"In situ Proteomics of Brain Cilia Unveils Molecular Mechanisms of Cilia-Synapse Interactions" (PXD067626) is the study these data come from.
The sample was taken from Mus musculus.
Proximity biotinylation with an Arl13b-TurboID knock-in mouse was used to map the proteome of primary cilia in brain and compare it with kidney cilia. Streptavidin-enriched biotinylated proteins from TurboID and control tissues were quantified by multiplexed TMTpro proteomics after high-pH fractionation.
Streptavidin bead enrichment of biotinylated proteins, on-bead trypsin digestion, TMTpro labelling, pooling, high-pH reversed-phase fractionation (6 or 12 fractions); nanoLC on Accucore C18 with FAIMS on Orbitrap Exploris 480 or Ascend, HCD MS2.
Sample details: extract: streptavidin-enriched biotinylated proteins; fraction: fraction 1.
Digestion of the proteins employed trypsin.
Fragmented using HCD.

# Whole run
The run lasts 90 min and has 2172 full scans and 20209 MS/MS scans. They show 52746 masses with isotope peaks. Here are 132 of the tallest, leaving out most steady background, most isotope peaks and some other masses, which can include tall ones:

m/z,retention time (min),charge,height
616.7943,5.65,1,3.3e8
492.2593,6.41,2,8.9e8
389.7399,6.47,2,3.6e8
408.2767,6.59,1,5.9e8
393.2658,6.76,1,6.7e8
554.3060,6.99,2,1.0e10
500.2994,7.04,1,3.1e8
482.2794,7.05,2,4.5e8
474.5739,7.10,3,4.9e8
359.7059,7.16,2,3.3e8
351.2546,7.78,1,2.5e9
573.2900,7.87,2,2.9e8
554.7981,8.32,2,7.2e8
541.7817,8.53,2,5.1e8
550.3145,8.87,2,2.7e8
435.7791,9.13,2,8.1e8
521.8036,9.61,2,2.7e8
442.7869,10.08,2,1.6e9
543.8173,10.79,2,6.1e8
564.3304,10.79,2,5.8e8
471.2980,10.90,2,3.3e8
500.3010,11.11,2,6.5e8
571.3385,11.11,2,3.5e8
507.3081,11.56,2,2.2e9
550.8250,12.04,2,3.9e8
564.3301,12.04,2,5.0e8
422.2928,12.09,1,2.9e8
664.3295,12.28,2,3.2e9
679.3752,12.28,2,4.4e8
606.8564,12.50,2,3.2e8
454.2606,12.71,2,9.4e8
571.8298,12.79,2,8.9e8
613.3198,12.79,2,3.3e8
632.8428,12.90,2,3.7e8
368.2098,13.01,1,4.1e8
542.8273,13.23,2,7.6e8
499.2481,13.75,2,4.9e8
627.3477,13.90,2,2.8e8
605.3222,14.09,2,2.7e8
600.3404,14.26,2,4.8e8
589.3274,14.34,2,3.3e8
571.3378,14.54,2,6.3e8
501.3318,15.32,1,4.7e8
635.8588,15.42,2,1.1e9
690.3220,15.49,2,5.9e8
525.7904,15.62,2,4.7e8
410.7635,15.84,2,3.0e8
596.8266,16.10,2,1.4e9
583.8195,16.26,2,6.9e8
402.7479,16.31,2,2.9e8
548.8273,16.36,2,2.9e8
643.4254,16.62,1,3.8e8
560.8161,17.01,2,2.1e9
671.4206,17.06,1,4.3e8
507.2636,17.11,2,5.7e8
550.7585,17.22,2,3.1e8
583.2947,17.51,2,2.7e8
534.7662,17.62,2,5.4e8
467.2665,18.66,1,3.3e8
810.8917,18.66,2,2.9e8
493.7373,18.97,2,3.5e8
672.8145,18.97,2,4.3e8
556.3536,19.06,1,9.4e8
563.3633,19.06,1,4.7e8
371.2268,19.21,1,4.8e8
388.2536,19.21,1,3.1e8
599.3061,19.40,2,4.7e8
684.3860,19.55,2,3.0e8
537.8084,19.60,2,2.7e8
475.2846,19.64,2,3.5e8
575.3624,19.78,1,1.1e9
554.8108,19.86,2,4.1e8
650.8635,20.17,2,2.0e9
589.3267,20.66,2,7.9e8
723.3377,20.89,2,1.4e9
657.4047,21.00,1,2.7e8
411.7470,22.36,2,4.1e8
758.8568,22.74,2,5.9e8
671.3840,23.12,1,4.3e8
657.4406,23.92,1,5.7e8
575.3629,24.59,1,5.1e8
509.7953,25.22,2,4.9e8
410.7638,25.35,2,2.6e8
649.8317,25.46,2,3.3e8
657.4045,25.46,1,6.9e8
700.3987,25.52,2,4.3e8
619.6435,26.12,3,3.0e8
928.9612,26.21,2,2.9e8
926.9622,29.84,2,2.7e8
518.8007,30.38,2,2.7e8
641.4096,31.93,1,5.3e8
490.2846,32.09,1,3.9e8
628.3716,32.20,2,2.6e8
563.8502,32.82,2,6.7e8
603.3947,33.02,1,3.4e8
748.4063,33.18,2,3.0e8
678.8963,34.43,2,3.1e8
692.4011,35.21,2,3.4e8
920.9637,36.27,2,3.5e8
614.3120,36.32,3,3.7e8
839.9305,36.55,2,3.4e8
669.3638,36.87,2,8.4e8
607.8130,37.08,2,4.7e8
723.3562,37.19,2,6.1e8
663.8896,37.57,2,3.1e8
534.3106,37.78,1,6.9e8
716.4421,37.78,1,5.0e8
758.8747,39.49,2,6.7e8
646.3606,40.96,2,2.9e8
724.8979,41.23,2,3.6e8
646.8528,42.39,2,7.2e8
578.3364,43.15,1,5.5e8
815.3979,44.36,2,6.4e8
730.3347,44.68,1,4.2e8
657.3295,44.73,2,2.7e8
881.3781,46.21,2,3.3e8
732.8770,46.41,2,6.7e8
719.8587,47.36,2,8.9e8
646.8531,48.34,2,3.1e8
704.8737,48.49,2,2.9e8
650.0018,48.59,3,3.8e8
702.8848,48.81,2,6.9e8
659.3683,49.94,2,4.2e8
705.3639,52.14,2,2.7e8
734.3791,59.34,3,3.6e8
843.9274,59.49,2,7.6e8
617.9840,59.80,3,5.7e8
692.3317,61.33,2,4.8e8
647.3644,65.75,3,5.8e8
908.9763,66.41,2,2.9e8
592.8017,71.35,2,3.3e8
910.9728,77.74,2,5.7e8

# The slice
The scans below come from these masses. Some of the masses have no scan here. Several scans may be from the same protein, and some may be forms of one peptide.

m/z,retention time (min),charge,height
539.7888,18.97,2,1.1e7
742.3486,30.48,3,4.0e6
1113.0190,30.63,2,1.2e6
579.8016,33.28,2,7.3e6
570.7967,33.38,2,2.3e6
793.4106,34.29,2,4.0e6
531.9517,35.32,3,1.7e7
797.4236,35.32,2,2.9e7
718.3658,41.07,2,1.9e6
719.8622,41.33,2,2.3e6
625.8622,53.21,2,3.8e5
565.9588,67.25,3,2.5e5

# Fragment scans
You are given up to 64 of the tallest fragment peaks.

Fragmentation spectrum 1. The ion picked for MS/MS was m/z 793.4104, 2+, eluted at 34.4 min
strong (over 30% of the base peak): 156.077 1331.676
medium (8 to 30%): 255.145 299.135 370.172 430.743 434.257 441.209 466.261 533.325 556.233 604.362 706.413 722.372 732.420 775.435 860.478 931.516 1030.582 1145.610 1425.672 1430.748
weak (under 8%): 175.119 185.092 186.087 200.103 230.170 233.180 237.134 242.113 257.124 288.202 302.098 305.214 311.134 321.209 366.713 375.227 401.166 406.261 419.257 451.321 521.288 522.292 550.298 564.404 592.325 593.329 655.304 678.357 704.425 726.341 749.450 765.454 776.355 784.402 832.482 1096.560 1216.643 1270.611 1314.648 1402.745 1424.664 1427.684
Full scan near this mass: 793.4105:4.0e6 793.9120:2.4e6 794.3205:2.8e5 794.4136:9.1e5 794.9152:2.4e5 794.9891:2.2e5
Rank 1: (tmtpro)-EVAQQAVDADVH [very high, 99%]
Assigned peaks:
- 156.077: y(1) +H
- 255.145: y(2) +V
- 370.172: y(3) +D
- 441.209: y(4) +A
- 556.233: y(5) +D
- 655.304: y(6) +V
- 726.341: y(7) +A
- 434.257: b(1) +(tmtpro)-E
- 533.325: b(2) +V
- 604.362: b(3) +A
- 732.420: b(4) +Q
- 860.478: b(5) +Q
- 931.516: b(6) +A
- 1030.582: b(7) +V
- 1145.610: b(8) +D
- 1216.643: b(9) +A
- 1331.676: b(10) +D
- 1430.748: b(11) +V
- 237.134: y(2)-H2O
- 1314.648: b(10)-NH3
- 406.261: a(1)
- 704.425: a(4)
- 832.482: a(5)
- 1402.745: a(11)
- 784.402: prec-H2O++
- 200.103: internal AQ
- 257.124: internal QQ
- 302.098: internal DAD
- 401.166: internal VDAD
- 305.214: intact tag

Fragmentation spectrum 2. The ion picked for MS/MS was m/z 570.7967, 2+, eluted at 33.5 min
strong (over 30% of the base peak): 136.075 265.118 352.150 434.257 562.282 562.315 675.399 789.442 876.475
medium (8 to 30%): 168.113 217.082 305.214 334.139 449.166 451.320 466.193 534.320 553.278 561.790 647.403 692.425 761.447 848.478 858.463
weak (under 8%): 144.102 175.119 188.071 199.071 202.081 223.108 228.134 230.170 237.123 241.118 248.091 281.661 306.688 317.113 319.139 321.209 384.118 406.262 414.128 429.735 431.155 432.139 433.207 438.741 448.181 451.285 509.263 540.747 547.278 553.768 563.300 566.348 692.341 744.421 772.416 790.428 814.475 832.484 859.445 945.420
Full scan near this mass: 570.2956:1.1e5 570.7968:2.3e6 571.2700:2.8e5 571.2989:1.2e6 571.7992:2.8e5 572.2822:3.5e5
Rank 1: (tmtpro)-EQLNSYT(-h2o) [high, 90%]
Assigned peaks:
- 265.118: y(2) +YT(-h2o)
- 352.150: y(3) +S
- 466.193: y(4) +N
- 434.257: b(1) +(tmtpro)-E
- 562.315: b(2) +Q
- 675.399: b(3) +L
- 789.442: b(4) +N
- 876.475: b(5) +S
- 334.139: y(3)-H2O
- 448.181: y(4)-H2O
- 449.166: y(4)-NH3
- 772.416: b(4)-NH3
- 858.463: b(5)-H2O
- 859.445: b(5)-NH3
- 406.262: a(1)
- 534.320: a(2)
- 647.403: a(3)
- 761.447: a(4)
- 848.478: a(5)
- 561.790: prec-H2O++
- 562.282: prec-NH3++
- 202.081: internal NS
- 228.134: internal LN
- 136.075: immonium Y
- 305.214: intact tag

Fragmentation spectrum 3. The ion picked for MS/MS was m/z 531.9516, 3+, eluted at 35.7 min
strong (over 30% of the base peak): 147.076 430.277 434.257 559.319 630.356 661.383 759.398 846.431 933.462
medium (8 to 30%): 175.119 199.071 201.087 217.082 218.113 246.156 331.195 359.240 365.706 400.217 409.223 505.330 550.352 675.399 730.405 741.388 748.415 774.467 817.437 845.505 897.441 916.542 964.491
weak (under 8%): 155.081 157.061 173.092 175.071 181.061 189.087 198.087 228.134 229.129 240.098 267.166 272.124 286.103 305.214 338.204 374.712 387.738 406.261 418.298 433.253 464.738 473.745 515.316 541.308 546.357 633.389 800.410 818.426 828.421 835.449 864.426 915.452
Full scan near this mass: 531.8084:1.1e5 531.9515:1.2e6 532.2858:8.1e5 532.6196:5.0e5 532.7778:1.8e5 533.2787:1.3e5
Rank 1: (tmtpro)-EVQSSEAEALAR [very high, 99%]
Assigned peaks:
- 175.119: y(1) +R
- 246.156: y(2) +A
- 359.240: y(3) +L
- 430.277: y(4) +A
- 559.319: y(5) +E
- 630.356: y(6) +A
- 759.398: y(7) +E
- 846.431: y(8) +S
- 933.462: y(9) +S
- 434.257: b(1) +(tmtpro)-E
- 661.383: b(3) +VQ
- 748.415: b(4) +S
- 835.449: b(5) +S
- 964.491: b(6) +E
- 229.129: y(2)-NH3
- 541.308: y(5)-H2O
- 741.388: y(7)-H2O
- 828.421: y(8)-H2O
- 915.452: y(9)-H2O
- 515.316: b(2)-H2O
- 730.405: b(4)-H2O
- 817.437: b(5)-H2O
- 818.426: b(5)-NH3
- 406.261: a(1)
- 505.330: a(2)
- 633.389: a(3)
- 147.076: internal SS-CO
- 157.061: internal SS-H2O
- 173.092: internal EA-CO
- 175.071: internal SS
- 189.087: internal SE-CO
- 199.071: internal SE-H2O
- 201.087: internal EA
- 217.082: internal SE
- 228.134: internal VQ
- 272.124: internal AEA
- 305.214: intact tag

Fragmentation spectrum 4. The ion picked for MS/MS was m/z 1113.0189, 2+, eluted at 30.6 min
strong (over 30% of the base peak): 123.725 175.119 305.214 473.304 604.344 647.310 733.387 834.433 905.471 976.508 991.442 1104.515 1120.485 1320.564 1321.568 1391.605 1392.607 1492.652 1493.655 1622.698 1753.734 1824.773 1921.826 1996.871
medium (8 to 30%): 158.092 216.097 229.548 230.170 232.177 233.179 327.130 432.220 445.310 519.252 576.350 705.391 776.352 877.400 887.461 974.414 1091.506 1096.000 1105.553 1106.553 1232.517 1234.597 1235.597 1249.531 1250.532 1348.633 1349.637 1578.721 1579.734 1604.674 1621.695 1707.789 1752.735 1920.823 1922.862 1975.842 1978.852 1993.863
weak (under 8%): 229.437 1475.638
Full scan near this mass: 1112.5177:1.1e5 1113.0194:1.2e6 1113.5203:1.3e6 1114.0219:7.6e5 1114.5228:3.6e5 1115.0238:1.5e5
Rank 1: (tmtpro)-PAMETAAEENTEQSQER [very high, 99%]
Assigned peaks:
- 175.119: y(1) +R
- 432.220: y(3) +QE
- 519.252: y(4) +S
- 647.310: y(5) +Q
- 776.352: y(6) +E
- 877.400: y(7) +T
- 991.442: y(8) +N
- 1120.485: y(9) +E
- 1249.531: y(10) +E
- 1320.564: y(11) +A
- 1391.605: y(12) +A
- 1492.652: y(13) +T
- 1621.695: y(14) +E
- 1752.735: y(15) +M
- 473.304: b(2) +(tmtpro)-PA
- 604.344: b(3) +M
- 733.387: b(4) +E
- 834.433: b(5) +T
- 905.471: b(6) +A
- 976.508: b(7) +A
- 1105.553: b(8) +E
- 1234.597: b(9) +E
- 1348.633: b(10) +N
- 1578.721: b(12) +TE
- 158.092: y(1)-NH3
- 974.414: y(8)-NH3
- 1604.674: y(14)-NH3
- 887.461: b(6)-H2O
- 445.310: a(2)
- 576.350: a(3)
- 705.391: a(4)
- 1104.515: prec-NH3++
- 216.097: internal NT
- 305.214: intact tag
- 1106.553: b(8) isotope
- 1235.597: b(9) isotope
- 1250.532: y(10) isotope
- 1349.637: b(10) isotope

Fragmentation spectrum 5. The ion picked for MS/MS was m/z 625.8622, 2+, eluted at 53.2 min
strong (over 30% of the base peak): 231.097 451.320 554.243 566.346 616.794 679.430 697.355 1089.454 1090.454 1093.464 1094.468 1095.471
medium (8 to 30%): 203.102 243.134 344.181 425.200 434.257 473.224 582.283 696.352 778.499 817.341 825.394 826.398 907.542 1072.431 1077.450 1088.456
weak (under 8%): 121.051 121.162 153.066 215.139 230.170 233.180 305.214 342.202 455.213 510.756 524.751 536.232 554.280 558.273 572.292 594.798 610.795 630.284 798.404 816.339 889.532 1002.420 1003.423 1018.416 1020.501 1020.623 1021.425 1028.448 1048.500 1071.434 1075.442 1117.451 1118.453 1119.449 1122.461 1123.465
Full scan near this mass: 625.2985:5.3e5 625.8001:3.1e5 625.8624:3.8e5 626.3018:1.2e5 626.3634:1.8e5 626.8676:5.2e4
Rank 1: TELEVLDK(tmtpro) [very high, 99%]
Assigned peaks:
- 451.320: y(1) +K(tmtpro)
- 566.346: y(2) +D
- 679.430: y(3) +L
- 778.499: y(4) +V
- 907.542: y(5) +E
- 1020.623: y(6) +L
- 231.097: b(2) +TE
- 344.181: b(3) +L
- 473.224: b(4) +E
- 572.292: b(5) +V
- 889.532: y(5)-H2O
- 455.213: b(4)-H2O
- 554.280: b(5)-H2O
- 203.102: a(2)
- 342.202: internal LEV
- 305.214: intact tag

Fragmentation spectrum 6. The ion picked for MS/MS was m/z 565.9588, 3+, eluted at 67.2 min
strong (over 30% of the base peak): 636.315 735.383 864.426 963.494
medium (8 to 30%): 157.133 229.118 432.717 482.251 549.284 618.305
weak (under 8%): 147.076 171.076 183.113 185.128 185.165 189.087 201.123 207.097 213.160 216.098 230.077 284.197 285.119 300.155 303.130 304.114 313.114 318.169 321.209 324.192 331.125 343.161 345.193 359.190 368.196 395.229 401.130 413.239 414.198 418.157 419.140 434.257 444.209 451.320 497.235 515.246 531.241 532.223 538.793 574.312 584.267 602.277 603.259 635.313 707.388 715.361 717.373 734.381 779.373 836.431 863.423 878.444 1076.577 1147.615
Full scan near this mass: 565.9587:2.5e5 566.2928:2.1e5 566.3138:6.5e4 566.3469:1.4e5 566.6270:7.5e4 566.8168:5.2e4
Rank 1: (tmtpro)-EDSVEVLAIDNTS [very high, 99%]
Assigned peaks:
- 207.097: y(2) +TS
- 434.257: b(1) +(tmtpro)-E
- 549.284: b(2) +D
- 636.315: b(3) +S
- 735.383: b(4) +V
- 864.426: b(5) +E
- 963.494: b(6) +V
- 1076.577: b(7) +L
- 1147.615: b(8) +A
- 189.087: y(2)-H2O
- 303.130: y(3)-H2O
- 304.114: y(3)-NH3
- 418.157: y(4)-H2O
- 419.140: y(4)-NH3
- 531.241: y(5)-H2O
- 532.223: y(5)-NH3
- 602.277: y(6)-H2O
- 603.259: y(6)-NH3
- 715.361: y(7)-H2O
- 618.305: b(3)-H2O
- 717.373: b(4)-H2O
- 707.388: a(4)
- 836.431: a(5)
- 157.133: internal LA-CO
- 185.128: internal LA
- 185.165: internal VL-CO
- 201.123: internal VE-CO
- 213.160: internal VL
- 216.098: internal NT
- 229.118: internal VE
- 230.077: internal DN
- 284.197: internal VLA
- 300.155: internal AID
- 313.114: internal DNT-H2O
- 331.125: internal DNT
- 343.161: internal IDN
- 413.239: internal EVLA
- 414.198: internal AIDN
- 444.209: internal IDNT

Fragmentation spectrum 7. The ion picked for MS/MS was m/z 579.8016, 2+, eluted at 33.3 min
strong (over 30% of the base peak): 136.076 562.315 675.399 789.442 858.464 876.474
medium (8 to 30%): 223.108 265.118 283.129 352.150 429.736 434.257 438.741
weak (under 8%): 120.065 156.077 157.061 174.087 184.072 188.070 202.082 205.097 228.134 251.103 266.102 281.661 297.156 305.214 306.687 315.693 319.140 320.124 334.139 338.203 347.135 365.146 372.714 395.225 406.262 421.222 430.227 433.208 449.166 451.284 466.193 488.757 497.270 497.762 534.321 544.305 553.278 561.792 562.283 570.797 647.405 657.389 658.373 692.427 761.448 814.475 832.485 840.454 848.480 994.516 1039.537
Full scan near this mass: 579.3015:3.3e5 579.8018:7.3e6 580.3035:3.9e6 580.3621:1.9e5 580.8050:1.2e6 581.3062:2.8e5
Relative to scan 2, the neutral mass is about 18.01 Da heavier. The peaks in common include scan 2's b(1), b(2), b(3), b(4) and b(5). Moved by the same mass: that scan's y(2) to 283.129.
Rank 1: (tmtpro)-EQLNSYT [very high, 99%]
Assigned peaks:
- 120.065: y(1) +T
- 283.129: y(2) +Y
- 434.257: b(1) +(tmtpro)-E
- 562.315: b(2) +Q
- 675.399: b(3) +L
- 789.442: b(4) +N
- 876.474: b(5) +S
- 1039.537: b(6) +Y
- 265.118: y(2)-H2O
- 352.150: y(3)-H2O
- 466.193: y(4)-H2O
- 544.305: b(2)-H2O
- 657.389: b(3)-H2O
- 658.373: b(3)-NH3
- 858.464: b(5)-H2O
- 406.262: a(1)
- 534.321: a(2)
- 647.405: a(3)
- 761.448: a(4)
- 848.480: a(5)
- 570.797: prec-H2O++
- 174.087: internal NS-CO
- 184.072: internal NS-H2O
- 202.082: internal NS
- 223.108: internal SY-CO
- 228.134: internal LN
- 251.103: internal SY
- 347.135: internal NSY-H2O
- 365.146: internal NSY
- 136.076: immonium Y
- 305.214: intact tag

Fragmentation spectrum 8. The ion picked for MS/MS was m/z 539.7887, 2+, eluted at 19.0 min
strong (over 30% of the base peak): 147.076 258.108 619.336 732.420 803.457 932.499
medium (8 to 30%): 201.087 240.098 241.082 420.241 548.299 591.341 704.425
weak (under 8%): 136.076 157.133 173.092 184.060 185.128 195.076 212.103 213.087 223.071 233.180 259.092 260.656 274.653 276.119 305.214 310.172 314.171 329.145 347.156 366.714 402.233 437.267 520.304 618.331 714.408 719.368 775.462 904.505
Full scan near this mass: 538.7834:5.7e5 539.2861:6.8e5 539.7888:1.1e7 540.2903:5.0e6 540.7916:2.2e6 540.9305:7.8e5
Rank 1: (tmtpro)-DQALAEQ [very high, 99%]
Assigned peaks:
- 147.076: y(1) +Q
- 276.119: y(2) +E
- 347.156: y(3) +A
- 420.241: b(1) +(tmtpro)-D
- 548.299: b(2) +Q
- 619.336: b(3) +A
- 732.420: b(4) +L
- 803.457: b(5) +A
- 932.499: b(6) +E
- 258.108: y(2)-H2O
- 259.092: y(2)-NH3
- 329.145: y(3)-H2O
- 714.408: b(4)-H2O
- 520.304: a(2)
- 591.341: a(3)
- 704.425: a(4)
- 775.462: a(5)
- 904.505: a(6)
- 157.133: internal AL-CO
- 173.092: internal AE-CO
- 185.128: internal AL
- 201.087: internal AE
- 314.171: internal LAE
- 305.214: intact tag

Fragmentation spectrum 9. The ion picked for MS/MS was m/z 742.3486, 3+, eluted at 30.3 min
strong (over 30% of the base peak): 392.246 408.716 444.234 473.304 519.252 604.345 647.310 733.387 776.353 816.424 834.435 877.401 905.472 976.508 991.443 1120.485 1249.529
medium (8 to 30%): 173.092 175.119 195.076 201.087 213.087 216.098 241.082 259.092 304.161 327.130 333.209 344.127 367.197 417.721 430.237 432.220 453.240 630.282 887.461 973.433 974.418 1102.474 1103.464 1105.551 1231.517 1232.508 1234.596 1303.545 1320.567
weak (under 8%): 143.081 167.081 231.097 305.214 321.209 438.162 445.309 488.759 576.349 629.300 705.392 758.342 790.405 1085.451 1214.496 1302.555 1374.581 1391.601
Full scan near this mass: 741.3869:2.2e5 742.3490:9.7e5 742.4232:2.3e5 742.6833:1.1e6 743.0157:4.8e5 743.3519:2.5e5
The same neutral mass as scan 4, in a different charge state and at about the same time. The peaks in common include scan 4's y(5), y(6), y(7), y(8), y(9), y(10), y(11) and y(12).
Rank 1: (tmtpro)-PAMETAAEENTEQSQER [very high, 99%]
Assigned peaks:
- 175.119: y(1) +R
- 304.161: y(2) +E
- 432.220: y(3) +Q
- 519.252: y(4) +S
- 647.310: y(5) +Q
- 776.353: y(6) +E
- 877.401: y(7) +T
- 991.443: y(8) +N
- 1120.485: y(9) +E
- 1249.529: y(10) +E
- 1320.567: y(11) +A
- 1391.601: y(12) +A
- 473.304: b(2) +(tmtpro)-PA
- 604.345: b(3) +M
- 733.387: b(4) +E
- 834.435: b(5) +T
- 905.472: b(6) +A
- 976.508: b(7) +A
- 1105.551: b(8) +E
- 1234.596: b(9) +E
- 629.300: y(5)-H2O
- 630.282: y(5)-NH3
- 758.342: y(6)-H2O
- 973.433: y(8)-H2O
- 974.418: y(8)-NH3
- 1102.474: y(9)-H2O
- 1103.464: y(9)-NH3
- 1231.517: y(10)-H2O
- 1232.508: y(10)-NH3
- 1302.555: y(11)-H2O
- 1303.545: y(11)-NH3
- 1374.581: y(12)-NH3
- 816.424: b(5)-H2O
- 887.461: b(6)-H2O
- 445.309: a(2)
- 576.349: a(3)
- 705.392: a(4)
- 143.081: internal AA
- 173.092: internal TA
- 201.087: internal AE
- 213.087: internal ET-H2O
- 216.098: internal NT
- 231.097: internal ET
- 241.082: internal EE-H2O
- 259.092: internal EE
- 305.214: intact tag

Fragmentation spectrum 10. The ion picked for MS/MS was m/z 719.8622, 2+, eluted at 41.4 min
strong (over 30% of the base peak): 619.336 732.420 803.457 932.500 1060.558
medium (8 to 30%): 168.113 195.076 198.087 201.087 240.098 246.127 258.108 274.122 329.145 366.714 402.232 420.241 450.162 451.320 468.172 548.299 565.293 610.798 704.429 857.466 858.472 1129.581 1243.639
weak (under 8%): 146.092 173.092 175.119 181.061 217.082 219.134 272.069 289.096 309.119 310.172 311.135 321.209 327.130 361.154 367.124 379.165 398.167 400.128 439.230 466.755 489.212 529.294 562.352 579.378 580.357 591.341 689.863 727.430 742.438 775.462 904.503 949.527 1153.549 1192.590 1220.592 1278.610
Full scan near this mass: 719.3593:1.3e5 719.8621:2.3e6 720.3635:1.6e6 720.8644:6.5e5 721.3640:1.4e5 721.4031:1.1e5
Relative to scan 8, this peptide measures about 360.15 Da heavier. Shared peaks include scan 8's b(1), b(2), b(3), b(4), b(5) and b(6).
Rank 1: (tmtpro)-DQALAEQC(cam)LS [very high, 99%]
Assigned peaks:
- 219.134: y(2) +LS
- 379.165: y(3) +C(cam)
- 420.241: b(1) +(tmtpro)-D
- 548.299: b(2) +Q
- 619.336: b(3) +A
- 732.420: b(4) +L
- 803.457: b(5) +A
- 932.500: b(6) +E
- 1060.558: b(7) +Q
- 1220.592: b(8) +C(cam)
- 361.154: y(3)-H2O
- 489.212: y(4)-H2O
- 591.341: a(3)
- 704.429: a(4)
- 775.462: a(5)
- 904.503: a(6)
- 1192.590: a(8)
- 173.092: internal AE-CO
- 201.087: internal AE
- 240.098: internal EQ-H2O
- 246.127: internal C(cam)L-CO
- 258.108: internal EQ
- 274.122: internal C(cam)L
- 289.096: internal QC(cam)
- 311.135: internal AEQ-H2O
- 329.145: internal AEQ

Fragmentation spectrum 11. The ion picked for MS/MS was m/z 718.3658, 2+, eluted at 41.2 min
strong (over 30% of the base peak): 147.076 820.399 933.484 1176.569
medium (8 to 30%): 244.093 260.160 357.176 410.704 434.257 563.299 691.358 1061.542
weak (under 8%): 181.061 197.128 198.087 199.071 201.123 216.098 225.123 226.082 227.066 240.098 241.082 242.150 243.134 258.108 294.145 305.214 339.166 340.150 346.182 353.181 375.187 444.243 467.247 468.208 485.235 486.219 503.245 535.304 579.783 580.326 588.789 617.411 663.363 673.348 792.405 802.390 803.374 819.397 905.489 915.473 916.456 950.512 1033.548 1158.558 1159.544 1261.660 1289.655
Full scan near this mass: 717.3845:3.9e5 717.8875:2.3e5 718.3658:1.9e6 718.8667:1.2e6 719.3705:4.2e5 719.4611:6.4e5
Rank 1: (tmtpro)-EEQELQDIQ [very high, 99%]
Assigned peaks:
- 147.076: y(1) +Q
- 260.160: y(2) +I
- 375.187: y(3) +D
- 503.245: y(4) +Q
- 434.257: b(1) +(tmtpro)-E
- 563.299: b(2) +E
- 691.358: b(3) +Q
- 820.399: b(4) +E
- 933.484: b(5) +L
- 1061.542: b(6) +Q
- 1176.569: b(7) +D
- 1289.655: b(8) +I
- 242.150: y(2)-H2O
- 243.134: y(2)-NH3
- 357.176: y(3)-H2O
- 485.235: y(4)-H2O
- 486.219: y(4)-NH3
- 673.348: b(3)-H2O
- 802.390: b(4)-H2O
- 803.374: b(4)-NH3
- 915.473: b(5)-H2O
- 916.456: b(5)-NH3
- 1158.558: b(7)-H2O
- 1159.544: b(7)-NH3
- 535.304: a(2)
- 663.363: a(3)
- 792.405: a(4)
- 905.489: a(5)
- 1033.548: a(6)
- 1261.660: a(8)
- 216.098: internal QD-CO
- 240.098: internal EQ-H2O
- 244.093: internal QD
- 258.108: internal EQ
- 305.214: intact tag

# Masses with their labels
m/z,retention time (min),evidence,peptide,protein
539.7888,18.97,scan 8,(tmtpro)-DQALAEQ,Mmut
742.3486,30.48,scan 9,(tmtpro)-PAMETAAEENTEQSQER,Gpm6b
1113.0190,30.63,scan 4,(tmtpro)-PAMETAAEENTEQSQER,Gpm6b
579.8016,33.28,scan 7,(tmtpro)-EQLNSYT,Gpm6b
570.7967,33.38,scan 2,(tmtpro)-EQLNSYT(-h2o),Gpm6b
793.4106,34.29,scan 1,(tmtpro)-EVAQQAVDADVH,Mmut
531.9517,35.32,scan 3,(tmtpro)-EVQSSEAEALAR,Diras2
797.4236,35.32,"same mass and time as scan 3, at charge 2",(tmtpro)-EVQSSEAEALAR,Diras2
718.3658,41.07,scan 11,(tmtpro)-EEQELQDIQ,Gpm6b
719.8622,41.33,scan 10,(tmtpro)-DQALAEQC(cam)LS,Mmut
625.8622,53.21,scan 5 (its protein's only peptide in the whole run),TELEVLDK(tmtpro),Itsn2 (rests on one peptide)
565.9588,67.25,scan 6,(tmtpro)-EDSVEVLAIDNTS,Mmut

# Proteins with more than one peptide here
- Scans 1, 6, 8 and 10: 4 peptides of Methylmalonyl-CoA mutase, mitochondrial (Mmut, P16332). These scans cover residues 495-507, 524-533 and 654-665 of its 748 residues.
- Scans 2, 4, 7, 9 and 11: 3 peptides of Neuronal membrane glycoprotein M6-b (Gpm6b, P35803). These scans cover residues 3-19, 309-317 and 322-328 of its 328 residues.